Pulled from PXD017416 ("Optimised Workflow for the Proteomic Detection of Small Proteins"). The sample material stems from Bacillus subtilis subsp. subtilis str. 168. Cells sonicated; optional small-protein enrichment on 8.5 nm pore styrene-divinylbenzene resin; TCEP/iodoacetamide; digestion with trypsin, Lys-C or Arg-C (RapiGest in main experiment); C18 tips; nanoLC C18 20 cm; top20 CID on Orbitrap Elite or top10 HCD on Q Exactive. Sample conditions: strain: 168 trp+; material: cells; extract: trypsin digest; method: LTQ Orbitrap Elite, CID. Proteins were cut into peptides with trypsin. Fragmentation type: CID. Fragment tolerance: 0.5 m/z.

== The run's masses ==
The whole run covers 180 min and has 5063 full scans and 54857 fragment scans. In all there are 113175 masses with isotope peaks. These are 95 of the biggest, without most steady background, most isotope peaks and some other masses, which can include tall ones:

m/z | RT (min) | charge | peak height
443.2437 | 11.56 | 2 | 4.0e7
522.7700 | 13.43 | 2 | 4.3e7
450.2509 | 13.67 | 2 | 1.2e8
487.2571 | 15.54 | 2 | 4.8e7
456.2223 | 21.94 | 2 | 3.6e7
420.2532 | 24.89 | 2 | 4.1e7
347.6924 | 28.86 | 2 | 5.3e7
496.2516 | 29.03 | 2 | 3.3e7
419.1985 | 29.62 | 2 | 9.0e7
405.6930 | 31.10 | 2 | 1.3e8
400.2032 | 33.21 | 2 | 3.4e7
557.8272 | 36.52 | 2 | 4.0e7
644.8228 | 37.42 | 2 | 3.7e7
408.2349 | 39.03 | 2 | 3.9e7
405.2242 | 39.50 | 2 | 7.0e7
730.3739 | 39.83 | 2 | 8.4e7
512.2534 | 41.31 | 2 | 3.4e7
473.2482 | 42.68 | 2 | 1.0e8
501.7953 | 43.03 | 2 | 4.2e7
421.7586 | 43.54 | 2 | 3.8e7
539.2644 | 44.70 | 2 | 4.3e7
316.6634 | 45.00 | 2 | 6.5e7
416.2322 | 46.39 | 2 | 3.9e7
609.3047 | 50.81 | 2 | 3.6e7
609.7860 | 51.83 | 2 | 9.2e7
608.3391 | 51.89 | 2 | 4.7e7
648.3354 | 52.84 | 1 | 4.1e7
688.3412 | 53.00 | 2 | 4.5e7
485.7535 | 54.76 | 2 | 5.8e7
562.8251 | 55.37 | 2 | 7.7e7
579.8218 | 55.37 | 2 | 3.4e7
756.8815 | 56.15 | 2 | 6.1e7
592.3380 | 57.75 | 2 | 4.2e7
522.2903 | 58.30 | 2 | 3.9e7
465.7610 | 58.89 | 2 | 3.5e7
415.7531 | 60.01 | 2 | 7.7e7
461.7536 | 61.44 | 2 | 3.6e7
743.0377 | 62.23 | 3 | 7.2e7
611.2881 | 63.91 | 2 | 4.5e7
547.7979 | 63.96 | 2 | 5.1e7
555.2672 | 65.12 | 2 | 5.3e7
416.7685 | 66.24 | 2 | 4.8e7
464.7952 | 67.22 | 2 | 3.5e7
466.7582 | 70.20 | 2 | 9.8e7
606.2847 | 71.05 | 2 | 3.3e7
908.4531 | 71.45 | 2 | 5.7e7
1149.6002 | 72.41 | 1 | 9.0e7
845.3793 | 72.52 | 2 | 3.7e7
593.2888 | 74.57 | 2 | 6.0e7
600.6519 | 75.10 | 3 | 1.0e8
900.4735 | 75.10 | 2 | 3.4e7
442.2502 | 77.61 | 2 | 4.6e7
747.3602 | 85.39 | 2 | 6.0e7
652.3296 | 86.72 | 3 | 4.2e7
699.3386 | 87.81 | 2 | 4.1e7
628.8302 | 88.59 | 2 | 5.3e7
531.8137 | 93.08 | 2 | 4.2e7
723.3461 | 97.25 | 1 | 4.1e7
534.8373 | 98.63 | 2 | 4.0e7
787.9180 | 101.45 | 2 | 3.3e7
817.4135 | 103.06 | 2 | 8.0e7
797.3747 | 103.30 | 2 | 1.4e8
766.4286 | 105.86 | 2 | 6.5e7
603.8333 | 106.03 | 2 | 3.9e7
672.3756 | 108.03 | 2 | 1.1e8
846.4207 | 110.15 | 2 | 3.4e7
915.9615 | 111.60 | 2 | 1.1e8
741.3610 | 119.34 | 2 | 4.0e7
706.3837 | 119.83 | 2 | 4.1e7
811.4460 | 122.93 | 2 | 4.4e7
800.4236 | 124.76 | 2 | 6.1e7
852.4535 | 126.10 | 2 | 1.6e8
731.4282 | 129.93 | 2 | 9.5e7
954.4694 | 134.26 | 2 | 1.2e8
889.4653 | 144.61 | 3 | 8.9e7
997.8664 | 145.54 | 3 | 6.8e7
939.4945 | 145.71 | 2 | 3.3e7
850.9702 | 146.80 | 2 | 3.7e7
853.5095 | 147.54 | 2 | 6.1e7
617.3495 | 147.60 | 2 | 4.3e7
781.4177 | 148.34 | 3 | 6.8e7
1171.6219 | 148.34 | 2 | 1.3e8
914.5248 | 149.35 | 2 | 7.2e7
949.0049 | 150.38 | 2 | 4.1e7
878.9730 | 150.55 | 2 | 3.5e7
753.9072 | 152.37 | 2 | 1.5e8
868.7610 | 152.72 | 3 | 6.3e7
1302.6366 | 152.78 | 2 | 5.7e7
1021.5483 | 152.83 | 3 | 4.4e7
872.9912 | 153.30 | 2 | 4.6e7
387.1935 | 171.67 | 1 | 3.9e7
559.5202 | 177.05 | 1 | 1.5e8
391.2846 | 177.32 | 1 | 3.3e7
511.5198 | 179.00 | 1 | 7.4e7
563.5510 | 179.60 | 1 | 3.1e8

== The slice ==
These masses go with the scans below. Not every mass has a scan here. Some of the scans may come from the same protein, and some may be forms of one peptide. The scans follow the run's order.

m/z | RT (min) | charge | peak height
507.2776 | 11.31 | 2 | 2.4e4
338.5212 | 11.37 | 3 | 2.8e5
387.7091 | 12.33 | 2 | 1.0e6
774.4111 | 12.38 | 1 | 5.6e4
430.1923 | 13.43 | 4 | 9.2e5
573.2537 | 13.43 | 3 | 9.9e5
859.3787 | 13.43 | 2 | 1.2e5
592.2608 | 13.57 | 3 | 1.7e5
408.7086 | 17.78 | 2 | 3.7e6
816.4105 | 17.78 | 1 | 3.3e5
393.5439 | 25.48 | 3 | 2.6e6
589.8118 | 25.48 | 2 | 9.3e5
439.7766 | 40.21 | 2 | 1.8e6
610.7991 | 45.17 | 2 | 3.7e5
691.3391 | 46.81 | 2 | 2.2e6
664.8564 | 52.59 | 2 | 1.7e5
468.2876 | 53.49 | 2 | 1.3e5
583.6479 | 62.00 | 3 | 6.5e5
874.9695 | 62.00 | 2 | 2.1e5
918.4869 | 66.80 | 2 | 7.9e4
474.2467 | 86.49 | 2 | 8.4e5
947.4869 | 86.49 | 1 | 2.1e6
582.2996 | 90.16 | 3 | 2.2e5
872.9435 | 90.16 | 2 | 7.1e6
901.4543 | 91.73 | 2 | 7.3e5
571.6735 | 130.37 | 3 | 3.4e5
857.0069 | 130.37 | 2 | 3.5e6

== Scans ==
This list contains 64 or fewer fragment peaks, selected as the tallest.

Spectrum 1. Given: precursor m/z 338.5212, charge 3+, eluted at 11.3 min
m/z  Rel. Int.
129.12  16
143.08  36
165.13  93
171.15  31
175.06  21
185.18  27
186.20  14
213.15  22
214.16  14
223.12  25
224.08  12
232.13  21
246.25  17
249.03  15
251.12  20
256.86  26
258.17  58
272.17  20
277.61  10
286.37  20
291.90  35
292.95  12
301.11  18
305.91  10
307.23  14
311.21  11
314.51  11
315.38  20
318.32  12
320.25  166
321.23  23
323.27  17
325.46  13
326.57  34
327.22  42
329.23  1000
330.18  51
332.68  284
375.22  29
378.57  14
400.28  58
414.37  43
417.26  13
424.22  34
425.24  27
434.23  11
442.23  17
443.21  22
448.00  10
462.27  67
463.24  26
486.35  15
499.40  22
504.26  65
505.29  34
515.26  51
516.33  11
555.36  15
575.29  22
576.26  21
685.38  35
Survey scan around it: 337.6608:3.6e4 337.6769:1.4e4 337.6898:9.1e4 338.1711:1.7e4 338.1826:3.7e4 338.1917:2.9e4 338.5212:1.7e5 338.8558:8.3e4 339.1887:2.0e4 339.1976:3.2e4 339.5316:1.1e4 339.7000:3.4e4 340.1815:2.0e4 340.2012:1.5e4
Suggested sequence: RDKDGIPGR (confidence 0.99)
Peaks accounted for: 329.23 [y(3)], 332.68 [prec-H2O^3], 165.13 [y(3)^2], 400.28 [b(3)], 258.17 [b(4)^2], 515.26 [b(4)], 685.38 [b(6)], 499.40 [y(5)], 175.06 [y(1)], 232.13 [y(2)], 272.17 [b(2)], 516.33 [b(4) isotope]

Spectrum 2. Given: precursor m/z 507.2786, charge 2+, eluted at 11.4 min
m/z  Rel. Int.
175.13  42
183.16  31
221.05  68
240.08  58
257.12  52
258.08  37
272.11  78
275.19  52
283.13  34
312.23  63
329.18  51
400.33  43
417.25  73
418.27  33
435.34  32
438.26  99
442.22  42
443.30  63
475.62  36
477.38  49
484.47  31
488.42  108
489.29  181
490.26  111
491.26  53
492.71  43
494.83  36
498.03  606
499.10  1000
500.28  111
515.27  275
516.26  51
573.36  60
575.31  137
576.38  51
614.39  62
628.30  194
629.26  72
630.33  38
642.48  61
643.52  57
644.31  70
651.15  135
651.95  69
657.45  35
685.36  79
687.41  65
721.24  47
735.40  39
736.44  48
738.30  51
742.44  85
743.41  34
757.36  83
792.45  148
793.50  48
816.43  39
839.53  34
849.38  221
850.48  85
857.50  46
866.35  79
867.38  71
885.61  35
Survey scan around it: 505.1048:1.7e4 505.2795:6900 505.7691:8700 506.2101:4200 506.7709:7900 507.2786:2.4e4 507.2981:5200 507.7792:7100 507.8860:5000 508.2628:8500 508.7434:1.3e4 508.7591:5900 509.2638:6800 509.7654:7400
The same neutral mass as scan 1, in a different charge state and at about the same time. The peaks in common include scan 1's b(2), b(3), b(4), b(6), y(1) and y(3).
Suggested sequence: RDKDGIPGR (confidence 0.99)
Peaks accounted for: 498.03 [prec-H2O^2], 515.27 [b(4)], 742.44 [y(7)], 685.36 [b(6)], 272.11 [b(2)], 312.23 [y(3)-NH3], 614.39 [y(6)], 329.18 [y(3)], 516.26 [b(4) isotope], 857.50 [y(8)], 400.33 [b(3)], 442.22 [y(4)], 175.13 [y(1)], 743.41 [y(7) isotope]

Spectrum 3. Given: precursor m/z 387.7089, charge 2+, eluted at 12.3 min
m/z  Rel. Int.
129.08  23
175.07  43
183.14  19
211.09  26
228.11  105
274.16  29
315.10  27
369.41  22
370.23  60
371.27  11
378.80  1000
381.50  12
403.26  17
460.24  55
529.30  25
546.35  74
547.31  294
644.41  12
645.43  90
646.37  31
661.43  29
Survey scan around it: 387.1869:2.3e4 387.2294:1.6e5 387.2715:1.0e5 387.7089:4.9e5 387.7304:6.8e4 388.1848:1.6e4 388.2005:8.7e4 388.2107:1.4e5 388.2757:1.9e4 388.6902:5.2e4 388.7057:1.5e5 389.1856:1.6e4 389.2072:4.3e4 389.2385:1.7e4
Suggested sequence: LNSGEVR (confidence 0.99)
Peaks accounted for: 378.80 [prec-H2O^2], 547.31 [y(5)], 228.11 [b(2)], 460.24 [y(4)], 175.07 [y(1)], 274.16 [y(2)], 661.43 [y(6)], 315.10 [b(3)], 211.09 [b(2)-NH3], 529.30 [y(5)-H2O], 403.26 [y(3)]

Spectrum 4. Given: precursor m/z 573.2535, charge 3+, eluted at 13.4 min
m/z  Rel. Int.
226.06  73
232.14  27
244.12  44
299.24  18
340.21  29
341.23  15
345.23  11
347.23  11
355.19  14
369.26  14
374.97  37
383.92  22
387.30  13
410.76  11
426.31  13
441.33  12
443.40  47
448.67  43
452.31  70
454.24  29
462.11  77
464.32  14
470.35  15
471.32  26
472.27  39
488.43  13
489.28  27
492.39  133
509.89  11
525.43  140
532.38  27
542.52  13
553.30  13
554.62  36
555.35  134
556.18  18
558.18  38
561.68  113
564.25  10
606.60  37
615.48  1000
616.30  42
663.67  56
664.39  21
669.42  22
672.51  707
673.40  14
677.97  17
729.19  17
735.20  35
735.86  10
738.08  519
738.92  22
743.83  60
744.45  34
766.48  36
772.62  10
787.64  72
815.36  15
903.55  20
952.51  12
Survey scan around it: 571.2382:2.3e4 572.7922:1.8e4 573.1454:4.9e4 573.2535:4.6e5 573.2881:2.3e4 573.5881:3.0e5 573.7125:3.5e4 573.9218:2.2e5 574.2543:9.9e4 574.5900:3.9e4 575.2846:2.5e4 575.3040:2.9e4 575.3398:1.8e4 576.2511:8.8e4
Suggested sequence: GSVMNPNDHPHGGGEGR (confidence 0.99)
Peaks accounted for: 615.48 [y(12)^2], 672.51 [y(13)^2], 738.08 [y(14)^2], 525.43 [b(10)^2 or y(15)^3], 492.39 [y(14)^3], 226.06 [b(3)-H2O], 787.64 [y(15)^2], 452.31 [y(9)^2], 743.83 [b(15)^2], 244.12 [b(3)], 472.27 [b(5)-NH3], 766.48 [y(8)], 489.28 [b(5)], 532.38 [y(6)], 232.14 [y(2)], 669.42 [y(7)], 383.92 [y(8)^2]

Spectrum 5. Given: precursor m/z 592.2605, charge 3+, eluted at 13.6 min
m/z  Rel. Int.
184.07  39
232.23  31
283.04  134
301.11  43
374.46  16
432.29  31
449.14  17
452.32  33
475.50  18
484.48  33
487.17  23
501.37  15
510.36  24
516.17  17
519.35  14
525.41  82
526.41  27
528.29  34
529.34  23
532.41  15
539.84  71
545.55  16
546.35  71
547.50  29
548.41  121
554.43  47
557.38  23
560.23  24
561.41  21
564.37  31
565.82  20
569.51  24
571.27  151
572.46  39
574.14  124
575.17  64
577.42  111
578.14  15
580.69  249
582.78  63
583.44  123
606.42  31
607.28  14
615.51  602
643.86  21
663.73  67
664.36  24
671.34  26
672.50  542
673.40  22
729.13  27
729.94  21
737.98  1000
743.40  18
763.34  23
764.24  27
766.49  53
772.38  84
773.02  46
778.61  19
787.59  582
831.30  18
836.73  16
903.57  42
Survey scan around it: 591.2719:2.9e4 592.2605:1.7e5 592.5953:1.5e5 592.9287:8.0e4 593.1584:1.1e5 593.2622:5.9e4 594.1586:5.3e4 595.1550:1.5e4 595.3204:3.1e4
Compared with scan 4, this peptide measures about 57.02 Da heavier. Shared peaks include that scan's y(2), y(8), y(9)^2, y(12)^2, y(13)^2, y(14)^2 and y(15)^2. Moved by the same mass, divided by the ion's charge: that scan's b(3) to 301.11, b(5) to 546.35, b(15)^2 to 772.38.
Suggested sequence: [+57.0215]-GSVMNPNDHPHGGGEGR (confidence 0.75); alternatively none of these (confidence 0.25)
Peaks accounted for: 737.98 [y(14)^2], 615.51 [y(12)^2], 787.59 [y(15)^2], 672.50 [y(13)^2], 283.04 [b(3)-H2O], 548.41 [y(16)-H2O^3], 772.38 [b(15)^2], 525.41 [y(15)^3], 546.35 [b(5)], 766.49 [y(8)], 301.11 [b(3)], 903.57 [y(9)], 528.29 [b(5)-H2O], 452.32 [y(9)^2], 432.29 [b(4)], 232.23 [y(2)], 547.50 [b(5) isotope]

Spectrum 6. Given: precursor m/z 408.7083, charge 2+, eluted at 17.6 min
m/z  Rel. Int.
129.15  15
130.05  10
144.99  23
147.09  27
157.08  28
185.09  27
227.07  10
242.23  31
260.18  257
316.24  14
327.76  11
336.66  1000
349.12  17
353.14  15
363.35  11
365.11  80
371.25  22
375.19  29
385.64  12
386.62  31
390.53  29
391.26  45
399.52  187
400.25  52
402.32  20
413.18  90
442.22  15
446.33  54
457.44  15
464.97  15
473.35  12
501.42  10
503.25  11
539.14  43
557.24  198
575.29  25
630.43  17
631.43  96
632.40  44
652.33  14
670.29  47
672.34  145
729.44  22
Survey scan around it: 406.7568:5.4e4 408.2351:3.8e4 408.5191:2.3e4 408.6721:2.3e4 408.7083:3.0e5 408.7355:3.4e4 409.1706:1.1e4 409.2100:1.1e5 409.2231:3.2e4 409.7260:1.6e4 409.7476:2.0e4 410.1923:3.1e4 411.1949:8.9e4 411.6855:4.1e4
Suggested sequence: SGPEADIK (confidence 0.99)
Peaks accounted for: 336.66 [y(6)^2], 260.18 [y(2)], 557.24 [b(6)], 399.52 [prec-H2O^2], 672.34 [y(6)], 365.11 [y(7)^2], 446.33 [y(4)], 670.29 [b(7)], 539.14 [b(6)-H2O], 375.19 [y(3)], 147.09 [y(1)], 575.29 [y(5)], 144.99 [b(2)], 729.44 [y(7)], 371.25 [b(4)], 442.22 [b(5)]

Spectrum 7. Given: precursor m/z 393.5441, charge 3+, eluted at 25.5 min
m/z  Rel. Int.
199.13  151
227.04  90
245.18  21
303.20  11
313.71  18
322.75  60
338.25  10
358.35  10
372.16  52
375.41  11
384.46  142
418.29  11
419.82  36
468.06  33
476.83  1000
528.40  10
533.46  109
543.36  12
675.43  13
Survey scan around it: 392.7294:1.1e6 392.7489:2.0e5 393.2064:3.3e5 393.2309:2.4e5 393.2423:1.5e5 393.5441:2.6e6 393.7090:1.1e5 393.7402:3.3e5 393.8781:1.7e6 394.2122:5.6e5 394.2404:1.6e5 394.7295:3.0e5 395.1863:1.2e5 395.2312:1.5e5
Suggested sequence: LINYADGEKR (confidence 0.99)
Peaks accounted for: 476.83 [y(8)^2], 199.13 [a(2)], 533.46 [y(9)^2], 227.04 [b(2)], 419.82 [y(7)^2], 245.18 [y(4)^2]

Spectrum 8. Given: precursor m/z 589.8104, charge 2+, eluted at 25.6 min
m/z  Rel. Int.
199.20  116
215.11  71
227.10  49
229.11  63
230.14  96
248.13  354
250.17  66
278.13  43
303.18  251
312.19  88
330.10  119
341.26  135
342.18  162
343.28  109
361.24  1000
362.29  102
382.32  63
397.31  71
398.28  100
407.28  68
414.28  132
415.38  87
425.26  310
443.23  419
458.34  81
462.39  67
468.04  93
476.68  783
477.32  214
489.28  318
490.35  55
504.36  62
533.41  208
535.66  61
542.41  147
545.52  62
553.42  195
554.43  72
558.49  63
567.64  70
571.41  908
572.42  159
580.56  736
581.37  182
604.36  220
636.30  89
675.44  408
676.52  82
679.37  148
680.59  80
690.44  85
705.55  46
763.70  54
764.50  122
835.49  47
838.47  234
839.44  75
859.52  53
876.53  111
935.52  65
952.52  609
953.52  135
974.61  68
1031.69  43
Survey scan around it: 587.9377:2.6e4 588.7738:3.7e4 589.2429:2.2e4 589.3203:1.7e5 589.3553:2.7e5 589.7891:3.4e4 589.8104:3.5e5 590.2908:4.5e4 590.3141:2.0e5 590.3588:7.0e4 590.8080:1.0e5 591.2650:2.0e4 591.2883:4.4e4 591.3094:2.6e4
Same neutral mass as scan 7, in a different charge state and at about the same time. Shared peaks include scan 7's b(2), y(8)^2 and y(9)^2.
Suggested sequence: LINYADGEKR (confidence 0.99)
Peaks accounted for: 476.68 [y(8)^2], 580.56 [prec-H2O^2], 952.52 [y(8)], 675.44 [y(6)], 489.28 [y(4)], 303.18 [y(2)], 838.47 [y(7)], 604.36 [y(5)], 533.41 [y(9)^2], 341.26 [b(3)], 953.52 [y(8) isotope], 414.28 [y(3)-H2O], 199.20 [a(2)], 876.53 [b(8)], 690.44 [b(6)], 676.52 [y(6) isotope], 839.44 [y(7) isotope], 935.52 [y(8)-NH3], 504.36 [b(4)], 490.35 [y(4) isotope], 859.52 [b(8)-NH3], 227.10 [b(2)]

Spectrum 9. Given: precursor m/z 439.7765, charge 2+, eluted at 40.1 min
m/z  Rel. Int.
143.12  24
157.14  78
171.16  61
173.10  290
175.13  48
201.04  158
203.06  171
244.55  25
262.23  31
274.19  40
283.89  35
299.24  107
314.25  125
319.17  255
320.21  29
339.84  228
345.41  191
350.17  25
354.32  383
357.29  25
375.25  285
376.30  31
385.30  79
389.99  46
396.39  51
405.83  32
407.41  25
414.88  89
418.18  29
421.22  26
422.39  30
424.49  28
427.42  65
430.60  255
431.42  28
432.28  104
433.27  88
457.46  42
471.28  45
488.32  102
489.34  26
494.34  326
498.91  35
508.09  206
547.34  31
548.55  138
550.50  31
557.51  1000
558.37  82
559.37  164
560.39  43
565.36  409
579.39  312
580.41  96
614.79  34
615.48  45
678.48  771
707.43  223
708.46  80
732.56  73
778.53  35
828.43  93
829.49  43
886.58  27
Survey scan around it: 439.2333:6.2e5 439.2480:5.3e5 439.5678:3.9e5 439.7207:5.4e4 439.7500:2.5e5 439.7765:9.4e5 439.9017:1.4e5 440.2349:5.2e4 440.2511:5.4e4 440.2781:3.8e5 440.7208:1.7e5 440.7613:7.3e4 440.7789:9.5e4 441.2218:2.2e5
Suggested sequence: SLLAPLHK (confidence 0.99)
Peaks accounted for: 678.48 [y(6)], 565.36 [y(5)], 494.34 [y(4)], 173.10 [a(2)], 339.84 [y(6)^2], 201.04 [b(2)], 314.25 [b(3)], 385.30 [b(4)], 732.56 [b(7)], 396.39 [y(7)^2], 547.34 [y(5)-H2O], 357.29 [a(4)]

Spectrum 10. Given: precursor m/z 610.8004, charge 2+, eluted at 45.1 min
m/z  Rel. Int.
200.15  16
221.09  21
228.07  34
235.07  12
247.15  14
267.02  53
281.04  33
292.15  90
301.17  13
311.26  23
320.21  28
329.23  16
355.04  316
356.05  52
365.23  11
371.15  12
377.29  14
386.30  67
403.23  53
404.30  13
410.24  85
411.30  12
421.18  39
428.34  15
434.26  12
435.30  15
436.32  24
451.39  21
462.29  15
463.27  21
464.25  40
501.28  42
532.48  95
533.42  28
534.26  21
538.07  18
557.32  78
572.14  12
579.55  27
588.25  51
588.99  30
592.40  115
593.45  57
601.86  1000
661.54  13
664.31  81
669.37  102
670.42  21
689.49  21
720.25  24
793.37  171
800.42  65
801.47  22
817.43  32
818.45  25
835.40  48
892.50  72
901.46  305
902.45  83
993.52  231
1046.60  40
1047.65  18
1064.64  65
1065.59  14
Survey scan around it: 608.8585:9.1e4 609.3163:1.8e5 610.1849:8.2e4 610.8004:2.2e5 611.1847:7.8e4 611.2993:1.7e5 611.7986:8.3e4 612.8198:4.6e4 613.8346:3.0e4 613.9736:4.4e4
Suggested sequence: [+57.0215]-VATVEYDPNR (confidence 0.85); alternatively none of these (confidence 0.15)
Peaks accounted for: 601.86 [prec-H2O^2], 993.52 [y(8)], 793.37 [y(6)], 410.24 [b(4)-H2O], 664.31 [y(5)], 557.32 [b(5)], 892.50 [y(7)], 386.30 [y(3)], 1064.64 [y(9)], 835.40 [b(7)], 501.28 [y(4)], 228.07 [b(2)], 817.43 [b(7)-H2O], 720.25 [b(6)], 311.26 [b(3)-H2O], 329.23 [b(3)], 428.34 [b(4)], 1065.59 [y(9) isotope], 411.30 [b(4)-H2O isotope]

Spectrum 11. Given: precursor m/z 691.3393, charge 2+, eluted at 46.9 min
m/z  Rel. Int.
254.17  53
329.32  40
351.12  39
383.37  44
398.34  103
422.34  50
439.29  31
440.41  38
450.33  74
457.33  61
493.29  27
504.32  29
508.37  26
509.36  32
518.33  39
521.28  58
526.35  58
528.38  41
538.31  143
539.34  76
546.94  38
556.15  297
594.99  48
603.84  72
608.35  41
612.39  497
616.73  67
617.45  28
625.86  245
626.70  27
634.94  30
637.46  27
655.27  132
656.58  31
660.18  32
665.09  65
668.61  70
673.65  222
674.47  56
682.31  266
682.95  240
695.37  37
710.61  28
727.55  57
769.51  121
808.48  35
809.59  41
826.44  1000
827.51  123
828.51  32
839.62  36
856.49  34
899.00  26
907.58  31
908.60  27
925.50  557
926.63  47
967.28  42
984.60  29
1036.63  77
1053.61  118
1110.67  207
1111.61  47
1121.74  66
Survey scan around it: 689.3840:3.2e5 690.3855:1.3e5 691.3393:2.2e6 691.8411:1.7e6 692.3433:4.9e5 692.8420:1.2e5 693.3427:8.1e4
Suggested sequence: ASIGQVGNEQHEL (confidence 0.99)
Peaks accounted for: 826.44 [y(7)], 925.50 [y(8)], 612.39 [y(11)^2], 556.15 [y(10)^2], 682.31 [prec-H2O^2], 625.86 [b(12)^2], 1110.67 [y(10)], 538.31 [b(6)-H2O], 655.27 [y(5)], 827.51 [y(7) isotope], 769.51 [y(6)], 1053.61 [y(9)], 398.34 [y(3)], 1036.63 [y(9)-NH3], 1121.74 [b(11)], 457.33 [b(5)], 526.35 [y(4)], 727.55 [b(8)], 254.17 [b(3)-H2O], 926.63 [y(8) isotope], 1111.61 [y(10) isotope], 528.38 [a(6)], 329.32 [b(4)], 440.41 [b(5)-NH3], 808.48 [y(7)-H2O], 856.49 [b(9)], 509.36 [y(4)-NH3], 907.58 [y(8)-H2O], 439.29 [b(5)-H2O], 984.60 [b(10)], 637.46 [y(5)-H2O], 508.37 [y(4)-H2O]

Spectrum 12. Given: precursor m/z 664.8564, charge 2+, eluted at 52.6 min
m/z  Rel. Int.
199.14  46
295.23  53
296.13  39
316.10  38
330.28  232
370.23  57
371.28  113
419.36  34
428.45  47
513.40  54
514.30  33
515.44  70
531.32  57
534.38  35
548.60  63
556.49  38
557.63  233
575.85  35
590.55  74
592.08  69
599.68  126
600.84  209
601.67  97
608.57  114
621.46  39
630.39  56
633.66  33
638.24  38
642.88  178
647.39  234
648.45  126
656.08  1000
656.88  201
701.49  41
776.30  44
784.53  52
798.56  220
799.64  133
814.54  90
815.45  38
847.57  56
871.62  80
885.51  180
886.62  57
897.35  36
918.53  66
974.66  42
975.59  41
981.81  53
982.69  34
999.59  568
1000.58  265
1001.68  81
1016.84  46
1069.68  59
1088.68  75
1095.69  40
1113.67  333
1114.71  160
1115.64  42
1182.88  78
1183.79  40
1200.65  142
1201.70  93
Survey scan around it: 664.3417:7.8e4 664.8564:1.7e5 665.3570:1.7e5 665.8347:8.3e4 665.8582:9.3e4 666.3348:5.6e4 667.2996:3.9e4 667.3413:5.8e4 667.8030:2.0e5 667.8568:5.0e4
Suggested sequence: KSPMSPWGKPTL (confidence 0.99)
Peaks accounted for: 656.08 [prec-H2O^2], 999.59 [b(9)], 1113.67 [y(10)], 1000.58 [b(9) isotope], 557.63 [y(10)^2], 330.28 [y(3)], 798.56 [y(7)], 600.84 [y(11)^2], 885.51 [y(8)], 1114.71 [y(10) isotope], 1200.65 [y(11)], 799.64 [y(7) isotope], 599.68 [b(11)^2], 1201.70 [y(11) isotope], 814.54 [b(7)], 871.62 [b(8)], 515.44 [y(5)], 886.62 [y(8) isotope], 531.32 [b(5)], 513.40 [b(5)-H2O], 295.23 [b(3)-H2O], 199.14 [b(2)-NH3], 701.49 [y(6)], 1095.69 [y(10)-H2O], 815.45 [b(7) isotope]

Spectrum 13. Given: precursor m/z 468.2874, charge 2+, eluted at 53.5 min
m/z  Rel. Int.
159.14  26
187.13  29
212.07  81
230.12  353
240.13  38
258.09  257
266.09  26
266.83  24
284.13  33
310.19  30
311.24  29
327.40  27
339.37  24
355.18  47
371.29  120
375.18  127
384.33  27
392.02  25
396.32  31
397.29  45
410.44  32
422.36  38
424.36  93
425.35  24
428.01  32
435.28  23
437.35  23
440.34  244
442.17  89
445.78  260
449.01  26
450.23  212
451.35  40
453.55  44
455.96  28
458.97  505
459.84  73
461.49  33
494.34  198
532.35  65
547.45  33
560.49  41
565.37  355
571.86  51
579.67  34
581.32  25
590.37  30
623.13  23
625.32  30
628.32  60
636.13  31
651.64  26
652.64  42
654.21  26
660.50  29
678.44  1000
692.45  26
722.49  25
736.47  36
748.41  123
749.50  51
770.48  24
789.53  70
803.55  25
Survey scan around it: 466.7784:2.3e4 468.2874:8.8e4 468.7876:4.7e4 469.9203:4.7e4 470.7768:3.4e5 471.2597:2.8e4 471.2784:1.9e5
Relative to scan 9, this peptide measures about 57.02 Da heavier. Shared peaks include scan 9's y(4), y(5) and y(6). Shifted by that mass: that scan's b(2) to 258.09, b(3) to 371.29, b(4) to 442.17, b(7) to 789.53.
Suggested sequence: [+57.0215]-SLLAPLHK (confidence 0.75); alternatively none of these (confidence 0.25)
Peaks accounted for: 678.44 [y(6)], 458.97 [prec-H2O^2], 565.37 [y(5)], 230.12 [a(2)], 258.09 [b(2)], 494.34 [y(4)], 371.29 [b(3)], 424.36 [b(4)-H2O], 442.17 [b(4)], 789.53 [b(7)], 397.29 [y(3)], 240.13 [b(2)-H2O], 284.13 [y(2)], 425.35 [b(4)-H2O isotope]

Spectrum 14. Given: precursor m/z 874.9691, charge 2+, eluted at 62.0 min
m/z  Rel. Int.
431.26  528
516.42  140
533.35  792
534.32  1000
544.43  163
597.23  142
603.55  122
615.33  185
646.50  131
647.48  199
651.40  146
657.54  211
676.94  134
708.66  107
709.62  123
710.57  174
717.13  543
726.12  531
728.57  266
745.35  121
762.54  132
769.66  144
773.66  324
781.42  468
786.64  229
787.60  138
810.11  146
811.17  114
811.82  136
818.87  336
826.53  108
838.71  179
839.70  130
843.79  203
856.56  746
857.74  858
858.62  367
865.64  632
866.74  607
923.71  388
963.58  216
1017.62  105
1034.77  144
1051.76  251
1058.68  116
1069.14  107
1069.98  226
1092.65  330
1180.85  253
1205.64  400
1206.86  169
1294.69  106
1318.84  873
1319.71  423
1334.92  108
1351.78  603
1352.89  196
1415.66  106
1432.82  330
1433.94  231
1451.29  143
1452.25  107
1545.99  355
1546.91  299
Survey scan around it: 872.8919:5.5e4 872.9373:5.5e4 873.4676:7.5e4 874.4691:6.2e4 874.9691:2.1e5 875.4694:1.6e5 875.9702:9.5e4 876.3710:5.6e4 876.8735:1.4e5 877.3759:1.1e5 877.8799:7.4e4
Suggested sequence: IGQVGNEQHELINIGK (confidence 0.99)
Peaks accounted for: 1318.84 [b(12)], 865.64 [prec-H2O^2], 1351.78 [y(12)], 717.13 [b(13)^2 or y(13)-H2O^2], 726.12 [y(13)^2], 431.26 [y(4)], 1319.71 [b(12) isotope], 1205.64 [b(11)], 923.71 [y(8)], 1545.99 [b(14)], 818.87 [y(15)^2], 1092.65 [b(10)], 1432.82 [b(13)], 773.66 [b(14)^2], 1546.91 [b(14) isotope], 1180.85 [y(10)], 1051.76 [y(9)], 1433.94 [b(13) isotope], 786.64 [y(7)], 963.58 [b(9)], 657.54 [y(6)], 1352.89 [y(12) isotope], 544.43 [y(5)], 769.66 [y(7)-NH3], 787.60 [y(7) isotope], 603.55 [b(11)^2], 826.53 [b(8)], 1294.69 [y(11)]

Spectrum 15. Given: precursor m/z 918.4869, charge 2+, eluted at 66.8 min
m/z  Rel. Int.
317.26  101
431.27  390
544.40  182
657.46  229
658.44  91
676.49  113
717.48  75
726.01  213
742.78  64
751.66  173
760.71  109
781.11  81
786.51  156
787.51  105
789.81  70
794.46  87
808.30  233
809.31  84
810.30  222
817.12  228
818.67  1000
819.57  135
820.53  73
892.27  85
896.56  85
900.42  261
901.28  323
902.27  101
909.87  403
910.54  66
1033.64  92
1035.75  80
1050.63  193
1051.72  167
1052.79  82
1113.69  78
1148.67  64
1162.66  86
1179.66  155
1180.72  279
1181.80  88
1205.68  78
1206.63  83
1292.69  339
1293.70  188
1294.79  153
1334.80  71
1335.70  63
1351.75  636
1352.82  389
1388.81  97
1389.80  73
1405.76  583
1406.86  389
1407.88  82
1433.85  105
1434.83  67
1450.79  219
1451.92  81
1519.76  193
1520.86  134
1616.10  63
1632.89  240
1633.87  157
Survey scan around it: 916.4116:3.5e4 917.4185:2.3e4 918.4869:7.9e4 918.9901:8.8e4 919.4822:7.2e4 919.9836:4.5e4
Relative to scan 14, the neutral mass is about 87.04 Da heavier. Shared peaks include scan 14's y(4), y(5), y(6), y(7), y(10), y(12), y(13)^2 and y(15)^2. Moved by the same mass: scan 14's b(9) to 1050.63 (b(10) here), b(10) to 1179.66 (b(11) here), b(11) to 1292.69 (b(12) here), b(12) to 1405.76 (b(13) here), b(13) to 1519.76 (b(14) here).
Suggested sequence: SIGQVGNEQHELINIGK (confidence 0.99)
Peaks accounted for: 818.67 [y(15)^2], 1351.75 [y(12)], 1405.76 [b(13)], 909.87 [prec-H2O^2], 431.27 [y(4)], 1352.82 [y(12) isotope], 1406.86 [b(13) isotope], 1292.69 [b(12)], 1180.72 [y(10)], 1632.89 [b(15)], 657.46 [y(6)], 817.12 [b(15)^2], 1450.79 [y(13)], 726.01 [y(13)^2], 1050.63 [b(10)], 1519.76 [b(14)], 1293.70 [b(12) isotope], 544.40 [y(5)], 1633.87 [b(15) isotope], 786.51 [y(7)], 1179.66 [b(11)], 1520.86 [b(14) isotope], 676.49 [y(12)^2], 1433.85 [y(13)-NH3], 317.26 [y(3)], 1388.81 [b(13)-NH3], 1033.64 [y(9)-H2O], 658.44 [y(6) isotope], 1181.80 [y(10) isotope], 1162.66 [y(10)-H2O or b(11)-NH3], 896.56 [b(9)-NH3], 781.11 [y(14)-H2O^2], 1451.92 [y(13) isotope], 1389.80 [b(13)-NH3 isotope], 1334.80 [y(12)-NH3], 789.81 [y(14)^2], 1434.83 [y(13)-NH3 isotope], 1335.70 [y(12)-NH3 isotope]

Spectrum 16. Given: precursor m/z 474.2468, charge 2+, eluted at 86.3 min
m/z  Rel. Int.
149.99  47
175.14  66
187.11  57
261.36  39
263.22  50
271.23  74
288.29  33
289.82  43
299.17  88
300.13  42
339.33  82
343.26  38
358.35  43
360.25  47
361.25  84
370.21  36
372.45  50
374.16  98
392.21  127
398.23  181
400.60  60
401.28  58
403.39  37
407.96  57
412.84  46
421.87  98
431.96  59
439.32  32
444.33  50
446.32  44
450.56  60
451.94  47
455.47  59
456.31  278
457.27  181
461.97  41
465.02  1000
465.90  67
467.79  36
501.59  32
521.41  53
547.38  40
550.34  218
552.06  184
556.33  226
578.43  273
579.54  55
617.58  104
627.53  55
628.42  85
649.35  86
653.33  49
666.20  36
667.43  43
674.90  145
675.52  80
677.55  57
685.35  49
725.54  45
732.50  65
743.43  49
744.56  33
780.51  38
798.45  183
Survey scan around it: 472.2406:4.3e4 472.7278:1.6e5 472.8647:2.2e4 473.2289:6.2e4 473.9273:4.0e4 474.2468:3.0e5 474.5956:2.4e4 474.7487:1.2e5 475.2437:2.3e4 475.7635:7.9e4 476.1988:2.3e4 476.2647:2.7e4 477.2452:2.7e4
Suggested sequence: GIQVGTEIM (confidence 0.99)
Peaks accounted for: 465.02 [prec-H2O^2], 556.33 [b(6)], 550.34 [y(5)], 798.45 [b(8)], 398.23 [b(4)], 392.21 [y(3)], 374.16 [y(3)-H2O], 299.17 [b(3)], 649.35 [y(6)], 271.23 [a(3)], 263.22 [y(2)], 685.35 [b(7)], 149.99 [y(1)], 667.43 [b(7)-H2O], 780.51 [b(8)-H2O]

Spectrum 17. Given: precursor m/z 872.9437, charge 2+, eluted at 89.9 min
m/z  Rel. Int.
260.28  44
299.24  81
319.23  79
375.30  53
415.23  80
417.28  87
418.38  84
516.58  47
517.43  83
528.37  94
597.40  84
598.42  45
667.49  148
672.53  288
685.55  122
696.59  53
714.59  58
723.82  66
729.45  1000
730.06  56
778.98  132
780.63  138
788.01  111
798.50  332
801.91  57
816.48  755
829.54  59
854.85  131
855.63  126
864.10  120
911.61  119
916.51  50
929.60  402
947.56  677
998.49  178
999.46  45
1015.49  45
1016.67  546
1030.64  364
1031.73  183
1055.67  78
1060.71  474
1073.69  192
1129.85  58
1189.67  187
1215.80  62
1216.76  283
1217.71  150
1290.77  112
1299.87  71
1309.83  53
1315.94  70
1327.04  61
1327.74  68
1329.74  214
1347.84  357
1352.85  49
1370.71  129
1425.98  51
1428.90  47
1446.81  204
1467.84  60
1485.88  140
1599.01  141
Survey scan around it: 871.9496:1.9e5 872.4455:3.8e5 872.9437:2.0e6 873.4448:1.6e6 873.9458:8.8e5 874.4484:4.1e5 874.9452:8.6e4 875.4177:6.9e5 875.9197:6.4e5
Against scan 16, the neutral mass is about 797.39 Da heavier. The peaks in common include scan 16's b(3), b(7) and b(8). Moved by the same mass: scan 16's y(1) to 947.56 (y(9) here), y(2) to 1060.71 (y(10) here), y(3) to 1189.67 (y(11) here), y(5) to 1347.84 (y(13) here), y(6) to 1446.81 (y(14) here).
Suggested sequence: GIQVGTEIMSGPEADIK (confidence 0.99)
Peaks accounted for: 729.45 [y(7)], 816.48 [y(8)], 947.56 [y(9)], 1016.67 [b(10)], 1060.71 [y(10)], 929.60 [b(9)], 1347.84 [y(13)], 798.50 [b(8)], 672.53 [y(6)], 1329.74 [y(13)-H2O], 1446.81 [y(14)], 1073.69 [b(11)], 1189.67 [y(11)], 667.49 [b(7)-H2O], 1599.01 [b(16)], 1485.88 [b(15)], 780.63 [b(8)-H2O], 778.98 [y(15)-H2O^2], 1370.71 [b(14)], 685.55 [b(7)], 864.10 [prec-H2O^2], 911.61 [b(9)-H2O], 1290.77 [y(12)], 788.01 [y(15)^2], 528.37 [a(6)], 299.24 [b(3)], 1055.67 [b(11)-H2O], 1299.87 [b(13)], 1467.84 [b(15)-H2O], 375.30 [y(3)], 1352.85 [b(14)-H2O], 1428.90 [y(14)-H2O], 260.28 [y(2)]

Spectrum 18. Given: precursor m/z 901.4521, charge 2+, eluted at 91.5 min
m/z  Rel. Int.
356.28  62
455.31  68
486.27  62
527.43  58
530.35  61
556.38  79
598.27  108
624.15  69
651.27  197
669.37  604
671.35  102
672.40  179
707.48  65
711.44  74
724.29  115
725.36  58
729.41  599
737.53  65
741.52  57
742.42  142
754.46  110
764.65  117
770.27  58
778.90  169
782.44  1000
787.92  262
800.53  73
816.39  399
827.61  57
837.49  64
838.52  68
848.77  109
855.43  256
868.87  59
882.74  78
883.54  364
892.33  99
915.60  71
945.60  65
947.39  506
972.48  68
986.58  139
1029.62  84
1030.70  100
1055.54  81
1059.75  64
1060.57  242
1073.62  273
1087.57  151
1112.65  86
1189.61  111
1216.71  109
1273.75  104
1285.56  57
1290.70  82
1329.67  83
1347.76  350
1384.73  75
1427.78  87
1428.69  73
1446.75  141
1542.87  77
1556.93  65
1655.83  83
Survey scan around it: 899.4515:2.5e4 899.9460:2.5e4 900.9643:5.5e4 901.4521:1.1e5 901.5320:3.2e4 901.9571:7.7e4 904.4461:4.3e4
Against scan 17, this peptide measures about 57.02 Da heavier. Shared peaks include that scan's y(8), y(9), y(10), y(11), y(12), y(13), y(14) and y(15)^2. Shifted by that mass: scan 17's b(3) to 356.28, b(7) to 742.42, b(8) to 855.43, b(9) to 986.58, b(10) to 1073.62.
Suggested sequence: [+57.0215]-GIQVGTEIMSGPEADIK (confidence 0.65); alternatively none of these (confidence 0.35)
Peaks accounted for: 729.41 [y(7)], 947.39 [y(9)], 816.39 [y(8)], 1347.76 [y(13)], 1073.62 [b(10)], 787.92 [y(15)^2], 855.43 [b(8)], 1060.57 [y(10)], 672.40 [y(6)], 778.90 [y(15)-H2O^2], 742.42 [b(7)], 1446.75 [y(14)], 986.58 [b(9)], 724.29 [b(7)-H2O or y(14)^2], 1189.61 [y(11)], 892.33 [prec-H2O^2], 1427.78 [b(14)], 1112.65 [b(11)-H2O], 1329.67 [y(13)-H2O], 1655.83 [b(16)], 1290.70 [y(12)], 1055.54 [b(10)-H2O], 1542.87 [b(15)], 711.44 [y(7)-H2O], 455.31 [b(4)], 838.52 [b(8)-NH3], 1556.93 [y(15)-H2O], 837.49 [b(8)-H2O], 356.28 [b(3)]

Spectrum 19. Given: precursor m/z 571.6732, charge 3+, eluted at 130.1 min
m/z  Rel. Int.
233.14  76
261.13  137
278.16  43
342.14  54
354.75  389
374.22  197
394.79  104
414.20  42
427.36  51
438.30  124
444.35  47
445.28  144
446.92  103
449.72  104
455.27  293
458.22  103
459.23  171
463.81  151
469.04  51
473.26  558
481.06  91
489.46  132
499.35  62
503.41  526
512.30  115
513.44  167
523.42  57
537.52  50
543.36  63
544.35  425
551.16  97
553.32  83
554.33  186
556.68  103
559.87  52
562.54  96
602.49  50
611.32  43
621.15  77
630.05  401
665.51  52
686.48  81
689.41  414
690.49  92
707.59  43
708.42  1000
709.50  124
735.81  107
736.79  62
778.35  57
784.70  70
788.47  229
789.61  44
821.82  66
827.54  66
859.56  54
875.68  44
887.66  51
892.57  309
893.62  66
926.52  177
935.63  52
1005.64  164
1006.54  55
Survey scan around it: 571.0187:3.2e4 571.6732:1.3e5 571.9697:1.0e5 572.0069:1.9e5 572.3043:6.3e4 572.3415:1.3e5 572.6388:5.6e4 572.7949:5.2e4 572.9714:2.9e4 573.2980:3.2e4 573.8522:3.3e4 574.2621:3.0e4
Suggested sequence: VGNALPLINIPVGTVVH (confidence 0.99)
Peaks accounted for: 708.42 [y(7)], 503.41 [b(10)^2], 630.05 [y(12)^2 or b(13)^2], 354.75 [y(7)^2], 892.57 [b(9)], 455.27 [y(4) or b(5)], 459.23 [y(9)-H2O^2], 1005.64 [b(10)], 709.50 [y(7) isotope], 512.30 [y(5)], 446.92 [b(9)^2], 686.48 [y(13)^2], 893.62 [b(9) isotope], 1006.54 [b(10) isotope], 342.14 [b(4)], 935.63 [y(9)], 665.51 [b(7)], 611.32 [y(6)]

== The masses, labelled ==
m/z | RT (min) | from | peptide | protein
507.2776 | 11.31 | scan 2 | RDKDGIPGR | rplB
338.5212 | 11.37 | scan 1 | RDKDGIPGR | rplB
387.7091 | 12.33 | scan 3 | LNSGEVR | rplB
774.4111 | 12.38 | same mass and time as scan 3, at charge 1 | LNSGEVR | rplB
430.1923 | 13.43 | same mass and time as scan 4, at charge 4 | GSVMNPNDHPHGGGEGR | rplB
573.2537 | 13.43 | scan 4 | GSVMNPNDHPHGGGEGR | rplB
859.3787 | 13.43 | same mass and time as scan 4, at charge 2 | GSVMNPNDHPHGGGEGR | rplB
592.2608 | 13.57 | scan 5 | [+57.0215]-GSVMNPNDHPHGGGEGR (uncertain) | rplB, if the peptide is right
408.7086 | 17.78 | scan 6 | SGPEADIK | rplB
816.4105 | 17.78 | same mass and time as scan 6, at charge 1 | SGPEADIK | rplB
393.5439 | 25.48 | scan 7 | LINYADGEKR | rplB
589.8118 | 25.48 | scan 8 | LINYADGEKR | rplB
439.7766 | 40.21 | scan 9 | SLLAPLHK | rplB
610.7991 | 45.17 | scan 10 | [+57.0215]-VATVEYDPNR | rplB
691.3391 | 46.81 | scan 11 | ASIGQVGNEQHEL | rplB
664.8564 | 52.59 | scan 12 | KSPMSPWGKPTL | rplB
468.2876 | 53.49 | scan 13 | [+57.0215]-SLLAPLHK (uncertain) | rplB, if the peptide is right
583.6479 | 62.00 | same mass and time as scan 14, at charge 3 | IGQVGNEQHELINIGK | rplB
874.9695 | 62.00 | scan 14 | IGQVGNEQHELINIGK | rplB
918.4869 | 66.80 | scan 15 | SIGQVGNEQHELINIGK | rplB
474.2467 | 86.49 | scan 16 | GIQVGTEIM | rplB
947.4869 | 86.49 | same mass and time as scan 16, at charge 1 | GIQVGTEIM | rplB
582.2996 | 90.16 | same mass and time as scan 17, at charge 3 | GIQVGTEIMSGPEADIK | rplB
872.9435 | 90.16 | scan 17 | GIQVGTEIMSGPEADIK | rplB
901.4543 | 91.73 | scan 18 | [+57.0215]-GIQVGTEIMSGPEADIK (uncertain) | rplB, if the peptide is right
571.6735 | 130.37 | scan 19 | VGNALPLINIPVGTVVH | rplB
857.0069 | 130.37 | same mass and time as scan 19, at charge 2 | VGNALPLINIPVGTVVH | rplB

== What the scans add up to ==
- Scans 1, 2, 3, 4, 6, 7, 8, 9, 10, 11, 12, 14, 15, 16, 17 and 19: 14 peptides of Large ribosomal subunit protein uL2 (rplB, P42919). These scans cover residues 32-39, 69-87, 93-102, 109-142, 176-182, 190-207, 222-238 and 244-255 of its 277 residues. Scans 5, 13 and 18 may belong here too.